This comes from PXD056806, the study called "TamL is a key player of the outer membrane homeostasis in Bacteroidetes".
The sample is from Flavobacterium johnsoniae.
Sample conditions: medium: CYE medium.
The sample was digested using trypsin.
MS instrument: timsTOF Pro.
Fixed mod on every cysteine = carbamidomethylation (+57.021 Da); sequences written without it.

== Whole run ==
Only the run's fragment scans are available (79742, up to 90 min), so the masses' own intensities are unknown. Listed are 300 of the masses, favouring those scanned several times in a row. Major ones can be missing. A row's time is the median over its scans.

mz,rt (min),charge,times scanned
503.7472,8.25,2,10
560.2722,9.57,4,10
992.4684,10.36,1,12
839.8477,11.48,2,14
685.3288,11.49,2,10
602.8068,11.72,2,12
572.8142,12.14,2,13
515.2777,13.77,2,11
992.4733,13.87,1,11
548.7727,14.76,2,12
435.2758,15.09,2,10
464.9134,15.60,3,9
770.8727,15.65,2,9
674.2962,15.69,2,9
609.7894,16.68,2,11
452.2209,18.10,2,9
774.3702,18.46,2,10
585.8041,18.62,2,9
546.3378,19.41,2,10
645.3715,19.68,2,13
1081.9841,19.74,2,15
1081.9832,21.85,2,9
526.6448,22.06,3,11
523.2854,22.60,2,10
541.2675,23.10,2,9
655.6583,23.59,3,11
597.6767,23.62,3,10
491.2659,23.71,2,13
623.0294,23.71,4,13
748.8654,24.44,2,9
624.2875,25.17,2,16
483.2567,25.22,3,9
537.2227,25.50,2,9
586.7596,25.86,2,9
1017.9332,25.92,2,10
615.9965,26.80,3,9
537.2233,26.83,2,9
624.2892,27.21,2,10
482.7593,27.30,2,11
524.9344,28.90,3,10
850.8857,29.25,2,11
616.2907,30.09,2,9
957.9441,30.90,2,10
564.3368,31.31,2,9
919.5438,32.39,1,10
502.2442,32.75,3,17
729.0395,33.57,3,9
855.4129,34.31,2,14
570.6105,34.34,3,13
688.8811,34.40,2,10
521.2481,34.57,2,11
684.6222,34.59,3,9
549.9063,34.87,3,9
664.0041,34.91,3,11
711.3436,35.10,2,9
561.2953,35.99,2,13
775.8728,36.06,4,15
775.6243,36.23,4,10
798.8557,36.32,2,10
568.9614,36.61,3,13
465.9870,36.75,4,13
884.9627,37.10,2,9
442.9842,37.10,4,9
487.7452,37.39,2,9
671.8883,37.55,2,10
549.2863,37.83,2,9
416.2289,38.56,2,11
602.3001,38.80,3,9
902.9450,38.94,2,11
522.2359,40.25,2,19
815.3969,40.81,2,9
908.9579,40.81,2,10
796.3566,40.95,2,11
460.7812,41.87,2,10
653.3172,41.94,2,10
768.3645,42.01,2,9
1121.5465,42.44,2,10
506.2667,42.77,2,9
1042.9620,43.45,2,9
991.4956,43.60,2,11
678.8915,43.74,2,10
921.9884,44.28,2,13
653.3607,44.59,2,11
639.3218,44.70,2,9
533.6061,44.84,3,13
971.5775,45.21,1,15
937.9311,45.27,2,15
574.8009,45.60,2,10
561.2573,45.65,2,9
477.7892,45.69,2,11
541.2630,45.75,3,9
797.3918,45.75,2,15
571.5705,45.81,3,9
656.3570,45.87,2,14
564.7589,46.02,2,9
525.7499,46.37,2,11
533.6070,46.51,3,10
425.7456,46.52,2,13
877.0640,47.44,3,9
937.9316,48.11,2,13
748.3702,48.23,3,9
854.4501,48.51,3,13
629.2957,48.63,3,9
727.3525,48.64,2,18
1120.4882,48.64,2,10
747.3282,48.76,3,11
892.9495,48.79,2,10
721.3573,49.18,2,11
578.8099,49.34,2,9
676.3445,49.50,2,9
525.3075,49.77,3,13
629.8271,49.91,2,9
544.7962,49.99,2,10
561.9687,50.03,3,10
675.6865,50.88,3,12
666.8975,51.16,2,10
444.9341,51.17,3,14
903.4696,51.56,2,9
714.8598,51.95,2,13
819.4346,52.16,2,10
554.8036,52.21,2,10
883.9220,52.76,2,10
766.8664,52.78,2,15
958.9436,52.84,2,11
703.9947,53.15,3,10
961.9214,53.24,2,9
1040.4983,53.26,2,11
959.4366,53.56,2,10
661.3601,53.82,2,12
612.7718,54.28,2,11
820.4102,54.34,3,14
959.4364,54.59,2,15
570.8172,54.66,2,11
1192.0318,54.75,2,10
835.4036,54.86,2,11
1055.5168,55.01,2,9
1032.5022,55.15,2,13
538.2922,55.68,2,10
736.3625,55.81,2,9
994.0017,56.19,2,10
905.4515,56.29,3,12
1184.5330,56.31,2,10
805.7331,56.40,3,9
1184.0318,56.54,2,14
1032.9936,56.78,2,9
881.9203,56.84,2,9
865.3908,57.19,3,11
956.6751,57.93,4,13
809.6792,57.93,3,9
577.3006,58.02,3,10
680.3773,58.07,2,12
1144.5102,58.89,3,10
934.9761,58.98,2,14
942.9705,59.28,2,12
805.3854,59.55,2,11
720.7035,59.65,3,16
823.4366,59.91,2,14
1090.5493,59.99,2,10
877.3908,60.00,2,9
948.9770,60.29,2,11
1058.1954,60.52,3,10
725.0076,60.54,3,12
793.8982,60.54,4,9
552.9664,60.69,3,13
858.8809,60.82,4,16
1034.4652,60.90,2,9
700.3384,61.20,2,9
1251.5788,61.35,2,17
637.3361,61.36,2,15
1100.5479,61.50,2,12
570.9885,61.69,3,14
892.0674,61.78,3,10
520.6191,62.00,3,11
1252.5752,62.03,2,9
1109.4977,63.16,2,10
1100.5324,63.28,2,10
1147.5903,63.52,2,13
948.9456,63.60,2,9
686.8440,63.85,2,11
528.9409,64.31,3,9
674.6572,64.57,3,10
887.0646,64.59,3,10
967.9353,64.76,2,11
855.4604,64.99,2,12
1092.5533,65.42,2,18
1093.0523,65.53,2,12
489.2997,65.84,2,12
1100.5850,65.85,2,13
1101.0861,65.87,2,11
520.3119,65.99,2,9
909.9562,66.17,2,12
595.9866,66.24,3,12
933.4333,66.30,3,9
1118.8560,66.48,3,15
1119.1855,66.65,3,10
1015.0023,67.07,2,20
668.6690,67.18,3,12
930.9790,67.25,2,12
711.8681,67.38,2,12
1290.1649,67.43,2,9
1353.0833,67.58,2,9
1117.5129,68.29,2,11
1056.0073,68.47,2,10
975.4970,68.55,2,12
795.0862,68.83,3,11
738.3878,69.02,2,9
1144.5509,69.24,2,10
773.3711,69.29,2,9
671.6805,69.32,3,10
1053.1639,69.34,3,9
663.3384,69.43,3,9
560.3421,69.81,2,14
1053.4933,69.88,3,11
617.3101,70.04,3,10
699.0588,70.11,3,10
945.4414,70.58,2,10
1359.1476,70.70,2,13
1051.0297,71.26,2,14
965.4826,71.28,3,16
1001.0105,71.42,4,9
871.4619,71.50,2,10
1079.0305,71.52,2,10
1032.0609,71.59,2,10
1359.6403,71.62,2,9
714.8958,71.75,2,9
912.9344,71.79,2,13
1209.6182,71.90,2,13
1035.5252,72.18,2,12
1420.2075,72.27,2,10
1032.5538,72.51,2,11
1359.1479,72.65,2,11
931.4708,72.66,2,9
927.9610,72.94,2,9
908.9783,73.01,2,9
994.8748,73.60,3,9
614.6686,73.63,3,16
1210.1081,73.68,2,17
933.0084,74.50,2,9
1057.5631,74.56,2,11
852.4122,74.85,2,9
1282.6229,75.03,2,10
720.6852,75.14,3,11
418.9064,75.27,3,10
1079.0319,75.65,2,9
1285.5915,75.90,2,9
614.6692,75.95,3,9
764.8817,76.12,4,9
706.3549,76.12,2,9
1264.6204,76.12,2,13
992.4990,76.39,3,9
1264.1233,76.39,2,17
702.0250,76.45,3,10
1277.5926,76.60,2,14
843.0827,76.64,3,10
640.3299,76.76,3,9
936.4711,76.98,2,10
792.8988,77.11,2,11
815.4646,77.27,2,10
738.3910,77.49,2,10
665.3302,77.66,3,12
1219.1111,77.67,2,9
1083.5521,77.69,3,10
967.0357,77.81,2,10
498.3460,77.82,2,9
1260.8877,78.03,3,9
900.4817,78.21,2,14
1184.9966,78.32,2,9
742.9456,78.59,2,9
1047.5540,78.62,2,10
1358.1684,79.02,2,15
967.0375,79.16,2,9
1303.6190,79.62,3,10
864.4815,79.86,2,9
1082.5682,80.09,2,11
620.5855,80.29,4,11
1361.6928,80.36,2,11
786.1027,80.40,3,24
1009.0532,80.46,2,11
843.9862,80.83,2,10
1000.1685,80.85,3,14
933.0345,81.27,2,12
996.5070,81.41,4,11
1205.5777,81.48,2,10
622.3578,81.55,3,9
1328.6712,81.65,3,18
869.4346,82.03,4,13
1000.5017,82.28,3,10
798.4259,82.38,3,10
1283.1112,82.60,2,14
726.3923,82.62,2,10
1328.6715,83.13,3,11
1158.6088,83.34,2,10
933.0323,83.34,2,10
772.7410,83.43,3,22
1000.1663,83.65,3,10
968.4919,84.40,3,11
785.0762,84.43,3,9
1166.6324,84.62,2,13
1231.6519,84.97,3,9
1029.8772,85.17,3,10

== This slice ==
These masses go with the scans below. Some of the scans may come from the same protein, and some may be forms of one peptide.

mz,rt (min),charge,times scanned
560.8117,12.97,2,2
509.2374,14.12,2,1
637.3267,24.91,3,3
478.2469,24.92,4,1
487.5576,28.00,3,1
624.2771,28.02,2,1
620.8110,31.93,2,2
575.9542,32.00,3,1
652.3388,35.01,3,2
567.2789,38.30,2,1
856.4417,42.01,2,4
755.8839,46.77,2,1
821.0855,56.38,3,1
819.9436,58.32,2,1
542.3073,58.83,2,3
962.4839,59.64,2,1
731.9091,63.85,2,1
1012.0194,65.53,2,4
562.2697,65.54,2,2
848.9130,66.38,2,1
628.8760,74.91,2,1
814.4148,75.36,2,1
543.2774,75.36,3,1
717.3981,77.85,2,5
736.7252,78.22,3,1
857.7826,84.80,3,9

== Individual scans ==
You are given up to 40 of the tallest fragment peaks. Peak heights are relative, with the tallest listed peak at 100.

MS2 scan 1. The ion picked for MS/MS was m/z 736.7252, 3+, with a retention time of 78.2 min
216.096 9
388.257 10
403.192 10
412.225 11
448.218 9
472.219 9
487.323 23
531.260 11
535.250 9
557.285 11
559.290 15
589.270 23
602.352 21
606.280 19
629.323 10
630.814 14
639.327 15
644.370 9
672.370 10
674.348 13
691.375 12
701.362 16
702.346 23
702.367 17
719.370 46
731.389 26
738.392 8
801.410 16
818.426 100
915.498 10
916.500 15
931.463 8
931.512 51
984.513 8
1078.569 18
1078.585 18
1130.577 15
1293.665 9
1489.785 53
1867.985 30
Fragment annotation: 388.257 = y3 | 487.323 = y4 | 602.352 = y5 | 731.389 = y6 | 818.426 = y7 | 931.512 = y8 | 1078.585 = y9 | 1293.665 = y11 | 1489.785 = y13 | 606.280 = b6 | 719.370 = b7 | 915.498 = b9 | 1130.577 = b11 | 801.410 = y7-NH3 | 531.260 = b5-H2O | 589.270 = b6-NH3 | 701.362 = b7-H2O | 702.346 = b7-NH3 | 984.513 = b10-H2O | 691.375 = a7 | 216.096 = int(SQ) | 448.218 = int(YNGI) | 559.290 = int(PVSQF) | 672.370 = int(PVSQFL)
Candidate peptides:
1) LASYNGIPVSQFLSEDVLQK (firm)
Protein: Malate dehydrogenase (mdh, A5FHP3)

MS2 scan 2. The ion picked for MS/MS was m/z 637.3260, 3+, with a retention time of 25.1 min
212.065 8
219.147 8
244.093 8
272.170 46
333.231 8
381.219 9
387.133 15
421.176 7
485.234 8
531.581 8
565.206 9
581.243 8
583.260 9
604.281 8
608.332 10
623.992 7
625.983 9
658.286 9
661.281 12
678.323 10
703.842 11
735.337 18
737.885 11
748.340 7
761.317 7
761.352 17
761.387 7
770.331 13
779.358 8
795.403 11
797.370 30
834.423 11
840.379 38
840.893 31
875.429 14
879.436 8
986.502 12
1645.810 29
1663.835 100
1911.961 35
Fragment annotation: 986.502 = y9 | 608.332 = y11^2 | 1663.835 = y15 | 737.885 = y13-H2O^2 | 795.403 = y14-NH3^2 | 1645.810 = y15-H2O | 219.147 = a2
Candidate peptides:
1) FVGNNYKTPEEEGLKGK (tentative)
Protein: Outer membrane transport energization protein TonB (SAMN05444388_11110, A0A1M5T6L6), if the peptide is right

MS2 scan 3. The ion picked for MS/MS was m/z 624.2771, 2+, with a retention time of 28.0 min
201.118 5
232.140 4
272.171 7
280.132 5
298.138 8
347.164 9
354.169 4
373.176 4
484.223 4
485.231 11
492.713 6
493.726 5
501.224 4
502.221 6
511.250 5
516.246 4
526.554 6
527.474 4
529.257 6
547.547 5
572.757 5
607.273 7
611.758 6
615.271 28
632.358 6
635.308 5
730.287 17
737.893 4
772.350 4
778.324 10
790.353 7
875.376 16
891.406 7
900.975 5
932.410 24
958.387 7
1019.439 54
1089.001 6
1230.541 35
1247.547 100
Fragment annotation: 232.140 = y2 | 347.164 = y3 | 484.223 = y4 | 615.271 = y5 | 778.324 = y6 | 875.376 = y7 | 932.410 = y8 | 1019.439 = y9 | 373.176 = b4 | 501.224 = y9-H2O^2 | 298.138 = b3-H2O | 1247.547 = p
Candidate peptides:
1) EVSGPYMHDGR (firm)
Protein: Cytochrome c peroxidase (SAMN05444388_102589, A0A1M6WM85)

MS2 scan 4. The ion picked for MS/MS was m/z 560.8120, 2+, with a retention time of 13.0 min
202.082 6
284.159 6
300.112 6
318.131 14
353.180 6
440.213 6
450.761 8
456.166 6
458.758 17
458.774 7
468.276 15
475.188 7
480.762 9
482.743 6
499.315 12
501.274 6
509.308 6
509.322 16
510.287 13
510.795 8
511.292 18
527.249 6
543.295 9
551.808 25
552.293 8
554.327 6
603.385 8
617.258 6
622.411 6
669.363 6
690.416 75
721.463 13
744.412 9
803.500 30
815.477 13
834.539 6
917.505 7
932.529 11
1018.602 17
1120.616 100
Fragment annotation: 603.385 = y5 | 690.416 = y6 | 803.500 = y7 | 932.529 = y8 | 510.287 = y9^2 | 318.131 = b3 | 551.808 = p-H2O^2 | 552.293 = p-NH3^2 | 1120.616 = p
Candidate peptides:
1) TSELSSQLKK (firm)
Protein: Peptidoglycan-binding LysM (Fjoh_2378, A5FHB5)

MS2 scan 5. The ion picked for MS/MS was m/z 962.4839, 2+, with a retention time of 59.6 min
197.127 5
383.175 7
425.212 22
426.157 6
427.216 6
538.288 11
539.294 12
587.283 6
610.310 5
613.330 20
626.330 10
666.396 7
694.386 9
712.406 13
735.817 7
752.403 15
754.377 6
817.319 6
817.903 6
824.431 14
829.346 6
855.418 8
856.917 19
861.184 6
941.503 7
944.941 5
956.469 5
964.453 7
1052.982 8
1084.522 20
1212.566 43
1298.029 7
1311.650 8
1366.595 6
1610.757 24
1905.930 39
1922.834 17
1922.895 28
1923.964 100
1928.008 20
Fragment annotation: 425.212 = y3 | 752.403 = y6 | 1084.522 = y9 | 1212.566 = y11 | 1311.650 = y12 | 1610.757 = y16 | 855.418 = y17^2 | 613.330 = b7 | 712.406 = b8 | 941.503 = b11 | 197.127 = b2-H2O | 694.386 = b8-H2O | 1923.964 = p
Candidate peptides:
1) TIVGAGNVGATCADVISYR (good)
Protein: Malate dehydrogenase (mdh, A5FHP3)

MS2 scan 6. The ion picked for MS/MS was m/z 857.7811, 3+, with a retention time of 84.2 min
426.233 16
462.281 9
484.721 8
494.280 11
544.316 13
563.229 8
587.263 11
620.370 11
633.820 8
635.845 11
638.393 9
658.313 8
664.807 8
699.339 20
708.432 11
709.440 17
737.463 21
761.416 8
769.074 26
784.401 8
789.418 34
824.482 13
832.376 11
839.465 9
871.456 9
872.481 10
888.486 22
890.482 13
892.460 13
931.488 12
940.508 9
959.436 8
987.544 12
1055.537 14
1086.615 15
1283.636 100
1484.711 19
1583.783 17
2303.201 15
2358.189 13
Fragment annotation: 708.432 = y6 | 839.465 = y7 | 940.508 = y8 | 1055.537 = y9 | 1283.636 = y11 | 699.339 = y12^2 | 1484.711 = y13 | 1583.783 = y14 | 789.418 = b7 | 888.486 = b8 | 987.544 = b9 | 1086.615 = b10 | 633.820 = y11-NH3^2 | 2303.201 = y21-NH3 | 658.313 = b6-H2O | 871.456 = b8-NH3 | 761.416 = a7 | 426.233 = int(PNTI) | 709.440 = y6 M+1
Candidate peptides:
1) YSPNTIIVVVSNPMDTMTYLALK isolated at M+1 (good)
Protein: Malate dehydrogenase (mdh, A5FHP3)

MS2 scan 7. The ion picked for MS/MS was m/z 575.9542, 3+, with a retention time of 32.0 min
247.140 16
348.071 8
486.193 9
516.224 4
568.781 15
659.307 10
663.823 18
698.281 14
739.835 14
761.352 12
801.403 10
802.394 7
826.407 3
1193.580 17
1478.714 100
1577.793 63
Fragment annotation: 801.403 = y7 | 1478.714 = y13 | 1577.793 = y14 | 247.140 = b2
Candidate peptides:
1) FVGNNYKTPEEEGLK isolated at M+1 (tentative)
Protein: Outer membrane transport energization protein TonB (SAMN05444388_11110, A0A1M5T6L6), if the peptide is right

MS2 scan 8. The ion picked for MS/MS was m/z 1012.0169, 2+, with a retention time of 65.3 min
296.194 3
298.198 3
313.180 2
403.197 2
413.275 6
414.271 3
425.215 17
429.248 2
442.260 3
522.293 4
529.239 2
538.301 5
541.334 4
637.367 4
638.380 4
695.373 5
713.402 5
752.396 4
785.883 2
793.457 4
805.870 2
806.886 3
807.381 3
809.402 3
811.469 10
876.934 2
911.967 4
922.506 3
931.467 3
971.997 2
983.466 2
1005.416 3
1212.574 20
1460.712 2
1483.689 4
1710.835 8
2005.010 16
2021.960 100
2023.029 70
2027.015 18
Compared with scan 5, this peptide measures about 99.07 Da heavier. The peaks in common include scan 5's y3, y6 and y11. Shifted by that mass: scan 5's b8 to 811.469 (b9 here).
Fragment annotation: 425.215 = y3 | 538.301 = y4 | 637.367 = y5 | 752.396 = y6 | 983.466 = y8 | 1212.574 = y11 | 911.967 = y18^2 | 413.275 = b4 | 541.334 = b6 | 811.469 = b9 | 296.194 = b3-H2O | 695.373 = b8-NH3 | 793.457 = b9-H2O | 922.506 = b11-NH3 | 2023.029 = p
Candidate peptides:
1) VTIVGAGNVGATCADVISYR (good)
Protein: Malate dehydrogenase (mdh, A5FHP3)

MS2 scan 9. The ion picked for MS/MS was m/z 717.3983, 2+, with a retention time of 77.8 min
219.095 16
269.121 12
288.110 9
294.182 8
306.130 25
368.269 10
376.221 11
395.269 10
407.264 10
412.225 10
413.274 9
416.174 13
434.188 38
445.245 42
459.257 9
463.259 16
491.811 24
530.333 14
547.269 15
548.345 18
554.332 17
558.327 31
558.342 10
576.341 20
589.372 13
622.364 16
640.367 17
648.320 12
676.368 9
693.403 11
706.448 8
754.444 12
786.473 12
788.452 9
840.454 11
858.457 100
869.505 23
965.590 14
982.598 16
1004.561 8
Fragment annotation: 219.095 = y2 | 306.130 = y3 | 434.188 = y4 | 547.269 = y5 | 648.320 = y6 | 858.457 = y8 | 376.221 = b3 | 463.259 = b4 | 576.341 = b5 | 786.473 = b7 | 416.174 = y4-H2O | 840.454 = y8-H2O | 445.245 = b4-H2O | 558.327 = b5-H2O | 869.505 = b8-H2O | 982.598 = b9-H2O | 548.345 = a5 | 640.367 = int(PITIQS)
Candidate peptides:
1) VLYSLPITIQSAE (firm)
Protein: Outer membrane transport energization protein TonB (SAMN05444388_11110, A0A1M5T6L6)

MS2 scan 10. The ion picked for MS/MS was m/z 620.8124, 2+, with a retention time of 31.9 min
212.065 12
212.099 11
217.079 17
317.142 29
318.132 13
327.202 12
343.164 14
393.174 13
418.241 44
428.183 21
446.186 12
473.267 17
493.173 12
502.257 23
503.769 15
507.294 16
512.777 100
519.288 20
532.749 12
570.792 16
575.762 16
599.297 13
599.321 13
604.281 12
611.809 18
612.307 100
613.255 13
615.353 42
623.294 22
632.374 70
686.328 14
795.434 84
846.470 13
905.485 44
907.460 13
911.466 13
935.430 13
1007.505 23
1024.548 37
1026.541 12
Fragment annotation: 418.241 = y3 | 519.288 = y4 | 632.374 = y5 | 795.434 = y6 | 1024.548 = y8 | 512.777 = y8^2 | 217.079 = b2 | 318.132 = b3 | 446.186 = b4 | 502.257 = y4-NH3 | 615.353 = y5-NH3 | 905.485 = y7-H2O | 1007.505 = y8-NH3 | 503.769 = y8-H2O^2 | 428.183 = b4-H2O | 611.809 = p-H2O^2 | 612.307 = p-NH3^2 | 393.174 = int(TQY)
Candidate peptides:
1) TDTQYLTDKR (firm)
Protein: Cytochrome c peroxidase (SAMN05444388_102589, A0A1M6WM85)

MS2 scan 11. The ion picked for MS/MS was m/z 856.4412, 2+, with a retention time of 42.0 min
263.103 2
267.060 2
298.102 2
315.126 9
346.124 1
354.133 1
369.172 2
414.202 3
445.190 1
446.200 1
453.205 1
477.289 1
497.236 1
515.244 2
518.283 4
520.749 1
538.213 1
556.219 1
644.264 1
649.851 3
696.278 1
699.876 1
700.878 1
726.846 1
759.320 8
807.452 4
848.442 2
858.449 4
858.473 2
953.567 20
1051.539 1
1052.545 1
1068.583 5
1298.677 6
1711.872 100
Fragment annotation: 518.283 = y4 | 953.567 = y8 | 477.289 = y8^2 | 1068.583 = y9 | 1298.677 = y11 | 649.851 = y11^2 | 315.126 = b3 | 414.202 = b4 | 515.244 = b5 | 759.320 = b7 | 726.846 = b13^2 | 298.102 = b3-NH3 | 497.236 = b5-H2O | 1711.872 = p | 346.124 = int(TED) | 445.190 = int(VTED)
Candidate peptides:
1) ANEVTEDPPKIEELK (firm)
Protein: Outer membrane transport energization protein TonB (SAMN05444388_11110, A0A1M5T6L6)

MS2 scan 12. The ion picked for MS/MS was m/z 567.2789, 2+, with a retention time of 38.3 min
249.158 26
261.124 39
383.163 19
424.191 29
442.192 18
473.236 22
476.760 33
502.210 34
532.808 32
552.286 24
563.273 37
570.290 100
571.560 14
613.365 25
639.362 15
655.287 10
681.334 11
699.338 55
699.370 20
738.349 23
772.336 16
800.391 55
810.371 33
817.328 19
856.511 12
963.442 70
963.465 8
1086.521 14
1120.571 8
Fragment annotation: 473.236 = y3 | 570.290 = y4 | 699.338 = y5 | 800.391 = y6 | 963.442 = y7 | 681.334 = y5-H2O
Candidate peptides:
1) GLYTEPYYK (firm)
Protein: Polygalacturonase-like protein Glycoside hydrolase family 28 (Fjoh_4088, A5FCH6)

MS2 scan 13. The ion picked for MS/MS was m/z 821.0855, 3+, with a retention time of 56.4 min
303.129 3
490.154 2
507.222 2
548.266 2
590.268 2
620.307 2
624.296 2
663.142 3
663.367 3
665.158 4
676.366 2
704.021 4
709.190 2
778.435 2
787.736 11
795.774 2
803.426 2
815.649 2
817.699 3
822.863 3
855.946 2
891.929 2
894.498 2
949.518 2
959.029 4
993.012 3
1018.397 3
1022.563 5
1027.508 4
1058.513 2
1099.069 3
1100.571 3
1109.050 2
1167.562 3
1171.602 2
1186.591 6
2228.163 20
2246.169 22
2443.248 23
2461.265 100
Fragment annotation: 894.498 = y16^2 | 1022.563 = y18^2 | 2246.169 = y20 | 303.129 = b3 | 2228.163 = b20 | 663.367 = y6-NH3 | 778.435 = y14-H2O^2 | 949.518 = y17-H2O^2 | 1171.602 = y21-H2O^2 | 2461.265 = p
Candidate peptides:
1) TNSDQQITHIVGEKETLYGLSK (tentative)
Protein: Peptidoglycan-binding LysM (Fjoh_2378, A5FHB5), if the peptide is right

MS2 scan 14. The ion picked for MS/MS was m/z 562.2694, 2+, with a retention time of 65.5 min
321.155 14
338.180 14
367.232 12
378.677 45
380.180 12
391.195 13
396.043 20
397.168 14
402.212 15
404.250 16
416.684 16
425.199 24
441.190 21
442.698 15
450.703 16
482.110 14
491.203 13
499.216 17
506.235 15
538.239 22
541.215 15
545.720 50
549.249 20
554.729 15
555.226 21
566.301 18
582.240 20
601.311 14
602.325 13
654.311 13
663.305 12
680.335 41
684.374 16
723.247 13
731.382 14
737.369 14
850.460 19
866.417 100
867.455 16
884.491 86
Fragment annotation: 338.180 = y2 | 566.301 = y4 | 680.335 = y5 | 866.417 = y6 | 321.155 = y2-NH3 | 663.305 = y5-NH3 | 425.199 = y6-NH3^2 | 541.215 = b4-NH3
Candidate peptides:
1) AWWNEVYR (firm)
Protein: Polygalacturonase-like protein Glycoside hydrolase family 28 (Fjoh_4088, A5FCH6)

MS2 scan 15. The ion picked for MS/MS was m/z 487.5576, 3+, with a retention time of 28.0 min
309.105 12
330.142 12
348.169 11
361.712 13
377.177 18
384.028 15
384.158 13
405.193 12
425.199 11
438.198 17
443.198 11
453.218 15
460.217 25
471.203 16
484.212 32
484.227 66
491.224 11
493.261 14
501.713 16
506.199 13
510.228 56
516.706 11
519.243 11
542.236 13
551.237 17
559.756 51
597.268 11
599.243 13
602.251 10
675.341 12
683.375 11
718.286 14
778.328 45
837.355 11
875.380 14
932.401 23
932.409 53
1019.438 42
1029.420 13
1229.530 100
Relative to scan 3, this peptide measures about 213.11 Da heavier. Recurring here: scan 3's y4, y6, y7, y8 and y9.
Fragment annotation: 484.227 = y4 | 778.328 = y6 | 875.380 = y7 | 438.198 = y7^2 | 932.401 = y8 | 1019.438 = y9 | 510.228 = y9^2 | 559.756 = y10^2 | 1229.530 = b11 | 330.142 = y3-NH3 | 597.268 = y5-H2O | 501.713 = y9-NH3^2 | 551.237 = y10-NH3^2 | 425.199 = b4-NH3
Candidate peptides:
1) NVEVSGPYMHDGR (firm)
Protein: Cytochrome c peroxidase (SAMN05444388_102589, A0A1M6WM85)

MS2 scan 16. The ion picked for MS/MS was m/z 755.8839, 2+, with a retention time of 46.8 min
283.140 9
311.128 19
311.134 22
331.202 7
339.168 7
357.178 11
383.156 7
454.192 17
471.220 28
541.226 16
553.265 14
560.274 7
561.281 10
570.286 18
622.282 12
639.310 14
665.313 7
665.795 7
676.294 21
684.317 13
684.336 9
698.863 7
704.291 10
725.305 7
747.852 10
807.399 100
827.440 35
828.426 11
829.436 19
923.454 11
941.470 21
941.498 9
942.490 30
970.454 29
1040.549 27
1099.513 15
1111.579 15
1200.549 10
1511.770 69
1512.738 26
Fragment annotation: 560.274 = y5 | 827.440 = y8 | 941.470 = y9 | 1040.549 = y10 | 1111.579 = y11 | 698.863 = y14^2 | 471.220 = b5 | 570.286 = b6 | 684.336 = b7 | 357.178 = y7-NH3^2 | 923.454 = y9-H2O | 383.156 = b4-NH3 | 454.192 = b5-NH3 | 553.265 = b6-NH3 | 283.140 = int(NPA)
Candidate peptides:
1) NN(deam)GLAVNPAVNDVGR (good)
Protein: Cytochrome c peroxidase (SAMN05444388_102589, A0A1M6WM85)

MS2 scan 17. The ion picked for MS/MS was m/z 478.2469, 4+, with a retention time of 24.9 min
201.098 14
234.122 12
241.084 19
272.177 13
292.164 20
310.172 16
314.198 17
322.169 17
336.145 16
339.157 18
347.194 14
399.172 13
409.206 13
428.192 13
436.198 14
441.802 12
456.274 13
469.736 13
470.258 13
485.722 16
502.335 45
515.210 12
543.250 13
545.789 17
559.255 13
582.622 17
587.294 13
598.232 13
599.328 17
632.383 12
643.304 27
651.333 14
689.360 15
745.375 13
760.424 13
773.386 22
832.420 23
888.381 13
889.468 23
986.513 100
Fragment annotation: 502.335 = y5 | 760.424 = y7 | 889.468 = y8 | 986.513 = y9 | 832.420 = y15^2 | 599.328 = y11-H2O^2
Candidate peptides:
1) FVGNNYKTPEEEGLKGK (good)
Protein: Outer membrane transport energization protein TonB (SAMN05444388_11110, A0A1M5T6L6)

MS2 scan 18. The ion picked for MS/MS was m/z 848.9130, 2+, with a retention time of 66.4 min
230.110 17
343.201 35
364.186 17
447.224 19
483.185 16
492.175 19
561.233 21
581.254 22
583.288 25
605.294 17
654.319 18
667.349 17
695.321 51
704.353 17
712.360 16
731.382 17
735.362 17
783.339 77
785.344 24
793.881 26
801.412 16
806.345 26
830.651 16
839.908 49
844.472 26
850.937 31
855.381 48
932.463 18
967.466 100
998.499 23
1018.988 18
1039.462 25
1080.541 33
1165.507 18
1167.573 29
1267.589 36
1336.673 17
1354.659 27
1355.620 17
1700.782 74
Fragment annotation: 783.339 = y6 | 967.466 = y8 | 1267.589 = y11 | 1354.659 = y12 | 230.110 = b3 | 343.201 = b4 | 712.360 = b8-H2O | 839.908 = p-H2O^2
Candidate peptides:
1) SAAISNSVLASGDWYR (good)
Protein: Fjo24 (fjo24, Q8KRM9)

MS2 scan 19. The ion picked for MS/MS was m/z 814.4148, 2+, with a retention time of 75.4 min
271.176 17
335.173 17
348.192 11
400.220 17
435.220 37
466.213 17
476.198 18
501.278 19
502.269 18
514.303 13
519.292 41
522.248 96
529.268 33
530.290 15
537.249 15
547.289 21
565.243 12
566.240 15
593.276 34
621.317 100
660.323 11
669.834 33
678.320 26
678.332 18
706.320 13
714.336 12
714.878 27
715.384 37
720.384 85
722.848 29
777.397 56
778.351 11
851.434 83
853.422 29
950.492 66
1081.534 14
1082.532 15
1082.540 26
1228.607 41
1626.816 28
Fragment annotation: 348.192 = y3 | 435.220 = y4 | 522.248 = y5 | 621.317 = y6 | 720.384 = y7 | 851.434 = y8 | 950.492 = y9 | 1081.534 = y10 | 1228.607 = y11 | 400.220 = b4 | 547.289 = b5 | 678.332 = b6 | 777.397 = b7 | 669.834 = y12-H2O^2 | 529.268 = b5-H2O | 660.323 = b6-H2O | 519.292 = a5 | 1082.532 = y10 M+1
Candidate peptides:
1) ALSQFMVMVVSSNSK (firm)
Protein: Cytochrome c peroxidase (SAMN05444388_102589, A0A1M6WM85)

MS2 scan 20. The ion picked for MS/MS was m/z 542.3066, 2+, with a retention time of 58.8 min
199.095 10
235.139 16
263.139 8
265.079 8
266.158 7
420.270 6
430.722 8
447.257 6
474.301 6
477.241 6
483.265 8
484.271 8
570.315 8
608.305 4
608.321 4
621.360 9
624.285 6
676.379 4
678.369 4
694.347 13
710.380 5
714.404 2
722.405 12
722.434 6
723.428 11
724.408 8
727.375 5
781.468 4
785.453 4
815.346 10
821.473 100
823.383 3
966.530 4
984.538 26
Fragment annotation: 621.360 = y5 | 722.405 = y6 | 821.473 = y7 | 984.538 = y8 | 263.139 = b2 | 966.530 = y8-H2O | 447.257 = int(VTFV)
Candidate peptides:
1) VYVTFVVEK (firm)
Protein: Outer membrane transport energization protein TonB (SAMN05444388_11110, A0A1M5T6L6)

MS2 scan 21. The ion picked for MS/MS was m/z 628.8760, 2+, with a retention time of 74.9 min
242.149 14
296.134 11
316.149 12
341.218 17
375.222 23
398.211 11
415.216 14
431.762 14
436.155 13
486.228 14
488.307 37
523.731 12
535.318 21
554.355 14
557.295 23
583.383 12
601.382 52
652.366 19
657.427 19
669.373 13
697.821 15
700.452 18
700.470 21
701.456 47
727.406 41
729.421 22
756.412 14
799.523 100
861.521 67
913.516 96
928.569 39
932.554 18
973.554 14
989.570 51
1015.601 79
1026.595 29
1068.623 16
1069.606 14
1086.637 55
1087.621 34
Fragment annotation: 375.222 = y3 | 488.307 = y4 | 700.452 = y6 | 799.523 = y7 | 928.569 = y8 | 1015.601 = y9 | 1086.637 = y10 | 242.149 = b3 | 557.295 = b6 | 583.383 = y5-H2O | 1068.623 = y10-H2O | 1069.606 = y10-NH3 | 316.149 = int(SEV) | 415.216 = int(SEVV)
Candidate peptides:
1) GIASEVVLLDIK (firm)
Protein: Malate dehydrogenase (mdh, A5FHP3)

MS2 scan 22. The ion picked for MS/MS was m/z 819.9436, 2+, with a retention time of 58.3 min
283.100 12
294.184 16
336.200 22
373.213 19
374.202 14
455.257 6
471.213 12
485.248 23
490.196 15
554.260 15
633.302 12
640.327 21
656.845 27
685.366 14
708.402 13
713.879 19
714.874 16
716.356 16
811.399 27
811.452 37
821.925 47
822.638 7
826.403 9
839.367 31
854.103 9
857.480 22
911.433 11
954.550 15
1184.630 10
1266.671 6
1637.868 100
Fragment annotation: 373.213 = y3 | 708.402 = y6 | 954.550 = y8 | 1184.630 = y10 | 656.845 = y11^2 | 713.879 = y12^2 | 455.257 = b4 | 1266.671 = b11
Candidate peptides:
1) VINQETVFHVVEPK (good)
Protein: Peptidoglycan-binding LysM (Fjoh_2378, A5FHB5)

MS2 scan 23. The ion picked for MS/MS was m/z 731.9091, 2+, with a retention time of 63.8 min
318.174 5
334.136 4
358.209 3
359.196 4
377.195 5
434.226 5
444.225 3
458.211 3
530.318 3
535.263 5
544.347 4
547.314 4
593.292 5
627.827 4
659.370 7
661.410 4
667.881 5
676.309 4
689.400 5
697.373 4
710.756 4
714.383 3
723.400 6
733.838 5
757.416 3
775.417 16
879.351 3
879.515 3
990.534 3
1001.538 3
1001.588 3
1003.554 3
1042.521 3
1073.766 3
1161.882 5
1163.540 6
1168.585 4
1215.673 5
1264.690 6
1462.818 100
Fragment annotation: 775.417 = y7 | 1001.588 = y9 | 1215.673 = b11 | 359.196 = y3-H2O | 757.416 = y7-H2O | 444.225 = b4-H2O | 723.400 = p-NH3^2 | 1462.818 = p
Candidate peptides:
1) KADFLLPTSLETK (good)
Protein: Uncharacterized protein (Fjoh_0344, A5FN39)

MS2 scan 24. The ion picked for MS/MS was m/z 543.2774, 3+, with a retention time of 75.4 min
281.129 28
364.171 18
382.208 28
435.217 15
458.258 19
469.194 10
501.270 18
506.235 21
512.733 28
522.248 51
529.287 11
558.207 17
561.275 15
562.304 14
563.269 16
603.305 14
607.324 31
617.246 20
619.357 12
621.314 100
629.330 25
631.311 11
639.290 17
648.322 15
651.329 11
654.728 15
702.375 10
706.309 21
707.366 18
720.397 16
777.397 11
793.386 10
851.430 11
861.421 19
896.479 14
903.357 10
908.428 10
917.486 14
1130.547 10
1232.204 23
Same neutral mass as scan 19, at another charge and at about the same time. The peaks in common include that scan's b7, y4, y5, y6, y7 and y8.
Fragment annotation: 435.217 = y4 | 522.248 = y5 | 621.314 = y6 | 720.397 = y7 | 851.430 = y8 | 777.397 = b7 | 908.428 = b8 | 603.305 = y6-H2O | 702.375 = y7-H2O | 382.208 = b4-H2O
Candidate peptides:
1) ALSQFMVMVVSSNSK (good)
Protein: Cytochrome c peroxidase (SAMN05444388_102589, A0A1M6WM85)

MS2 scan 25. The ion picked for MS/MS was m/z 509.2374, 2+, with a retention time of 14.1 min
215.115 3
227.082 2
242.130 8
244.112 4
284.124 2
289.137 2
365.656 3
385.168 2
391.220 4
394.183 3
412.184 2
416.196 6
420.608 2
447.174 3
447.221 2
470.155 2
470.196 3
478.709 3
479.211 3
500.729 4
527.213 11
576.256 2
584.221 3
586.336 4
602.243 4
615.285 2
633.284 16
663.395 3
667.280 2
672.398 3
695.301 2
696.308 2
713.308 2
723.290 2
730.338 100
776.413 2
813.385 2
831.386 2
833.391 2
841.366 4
Fragment annotation: 447.221 = y4 | 633.284 = y6 | 730.338 = y7 | 831.386 = y8 | 416.196 = y8^2 | 713.308 = y7-NH3 | 284.124 = int(PGE) | 412.184 = int(PGEQ) | 527.213 = int(PGEQN(deam))
Candidate peptides:
1) WTPGEQN(deam)GK (fair)
2) WTPGEQ(deam)NGK (speculative)
Positional isomers that this scan does not fully resolve.
Protein: Outer membrane transport energization protein TonB (SAMN05444388_11110, A0A1M5T6L6)

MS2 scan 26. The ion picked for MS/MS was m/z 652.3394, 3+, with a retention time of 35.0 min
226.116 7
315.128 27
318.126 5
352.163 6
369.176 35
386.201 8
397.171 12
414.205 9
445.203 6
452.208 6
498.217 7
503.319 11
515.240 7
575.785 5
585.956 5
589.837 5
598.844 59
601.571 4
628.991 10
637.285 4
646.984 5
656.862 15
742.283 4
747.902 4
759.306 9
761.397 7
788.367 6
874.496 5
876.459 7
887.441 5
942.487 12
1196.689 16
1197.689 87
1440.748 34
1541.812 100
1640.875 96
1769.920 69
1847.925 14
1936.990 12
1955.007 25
Against scan 11, the neutral mass is about 243.13 Da heavier. The peaks in common include scan 11's b3, b4, b5 and b7. Moved by the same mass, divided by the ion's charge: scan 11's y4 to 761.397 (y6 here), y8 to 1196.689 (y10 here), y8^2 to 598.844 (y10^2 here), y11 to 1541.812 (y13 here).
Fragment annotation: 503.319 = y4 | 761.397 = y6 | 874.496 = y7 | 1196.689 = y10 | 598.844 = y10^2 | 1440.748 = y12 | 1541.812 = y13 | 1640.875 = y14 | 1769.920 = y15 | 942.487 = y16^2 | 315.128 = b3 | 414.205 = b4 | 515.240 = b5 | 759.306 = b7 | 589.837 = y10-H2O^2 | 876.459 = y15-H2O^2 | 397.171 = b4-NH3 | 498.217 = b5-NH3 | 742.283 = b7-NH3 | 386.201 = a4 | 1955.007 = p
Candidate peptides:
1) ANEVTEDPPKIEELKDK (firm)
Protein: Outer membrane transport energization protein TonB (SAMN05444388_11110, A0A1M5T6L6)

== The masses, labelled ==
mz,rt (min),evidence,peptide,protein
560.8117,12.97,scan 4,TSELSSQLKK,Peptidoglycan-binding LysM (A5FHB5)
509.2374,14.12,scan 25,WTPGEQN(deam)GK (site uncertain),Outer membrane transport energization protein TonB (A0A1M5T6L6)
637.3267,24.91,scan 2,FVGNNYKTPEEEGLKGK (uncertain),"Outer membrane transport energization protein TonB (A0A1M5T6L6), if the peptide is right"
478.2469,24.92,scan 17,FVGNNYKTPEEEGLKGK,Outer membrane transport energization protein TonB (A0A1M5T6L6)
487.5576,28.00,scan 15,NVEVSGPYMHDGR,Cytochrome c peroxidase (A0A1M6WM85)
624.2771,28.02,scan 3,EVSGPYMHDGR,Cytochrome c peroxidase (A0A1M6WM85)
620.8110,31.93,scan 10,TDTQYLTDKR,Cytochrome c peroxidase (A0A1M6WM85)
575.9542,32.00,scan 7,FVGNNYKTPEEEGLK isolated at M+1 (only a guess),"Outer membrane transport energization protein TonB (A0A1M5T6L6), if the peptide is right"
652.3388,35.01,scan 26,ANEVTEDPPKIEELKDK,Outer membrane transport energization protein TonB (A0A1M5T6L6)
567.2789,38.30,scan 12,GLYTEPYYK,Polygalacturonase-like protein Glycoside hydrolase family 28 (A5FCH6)
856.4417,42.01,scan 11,ANEVTEDPPKIEELK,Outer membrane transport energization protein TonB (A0A1M5T6L6)
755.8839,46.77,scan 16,NN(deam)GLAVNPAVNDVGR,Cytochrome c peroxidase (A0A1M6WM85)
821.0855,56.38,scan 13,TNSDQQITHIVGEKETLYGLSK (uncertain),"Peptidoglycan-binding LysM (A5FHB5), if the peptide is right"
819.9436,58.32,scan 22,VINQETVFHVVEPK,Peptidoglycan-binding LysM (A5FHB5)
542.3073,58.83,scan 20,VYVTFVVEK,Outer membrane transport energization protein TonB (A0A1M5T6L6)
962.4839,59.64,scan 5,TIVGAGNVGATCADVISYR,mdh
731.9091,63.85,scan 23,KADFLLPTSLETK,Uncharacterized protein (A5FN39)
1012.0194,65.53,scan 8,VTIVGAGNVGATCADVISYR,mdh
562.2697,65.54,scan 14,AWWNEVYR,Polygalacturonase-like protein Glycoside hydrolase family 28 (A5FCH6)
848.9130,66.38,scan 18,SAAISNSVLASGDWYR,fjo24
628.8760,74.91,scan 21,GIASEVVLLDIK,mdh
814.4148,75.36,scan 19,ALSQFMVMVVSSNSK,Cytochrome c peroxidase (A0A1M6WM85)
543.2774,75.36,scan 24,ALSQFMVMVVSSNSK,Cytochrome c peroxidase (A0A1M6WM85)
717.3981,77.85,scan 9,VLYSLPITIQSAE,Outer membrane transport energization protein TonB (A0A1M5T6L6)
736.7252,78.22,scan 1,LASYNGIPVSQFLSEDVLQK,mdh
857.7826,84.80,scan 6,YSPNTIIVVVSNPMDTMTYLALK isolated at M+1,mdh

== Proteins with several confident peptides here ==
- Scans 1, 5, 6, 8 and 21: 5 peptides of Malate dehydrogenase (mdh, A5FHP3). These scans cover residues 3-34, 109-131 and 186-205 of its 311 residues.
- Scans 3, 10, 15, 16, 19 and 24: 5 peptides of Cytochrome c peroxidase (SAMN05444388_102589, A0A1M6WM85). These scans cover residues 179-193, 237-251, 271-283 and 334-343 of its 347 residues.
- Scans 4 and 22: 2 peptides of Peptidoglycan-binding LysM (Fjoh_2378, A5FHB5). These scans cover residues 200-213 and 382-391 of its 634 residues. Scan 13 may belong here too.
- Scans 9, 11, 17, 20, 25 and 26: 6 peptides of Outer membrane transport energization protein TonB (SAMN05444388_11110, A0A1M5T6L6). These scans cover residues 113-129, 187-212, 243-251 and 255-267 of its 267 residues. Scans 2 and 7 may belong here too.
- Scans 12 and 14: 2 peptides of Polygalacturonase-like protein Glycoside hydrolase family 28 (Fjoh_4088, A5FCH6). These scans cover residues 136-143 and 166-174 of its 522 residues.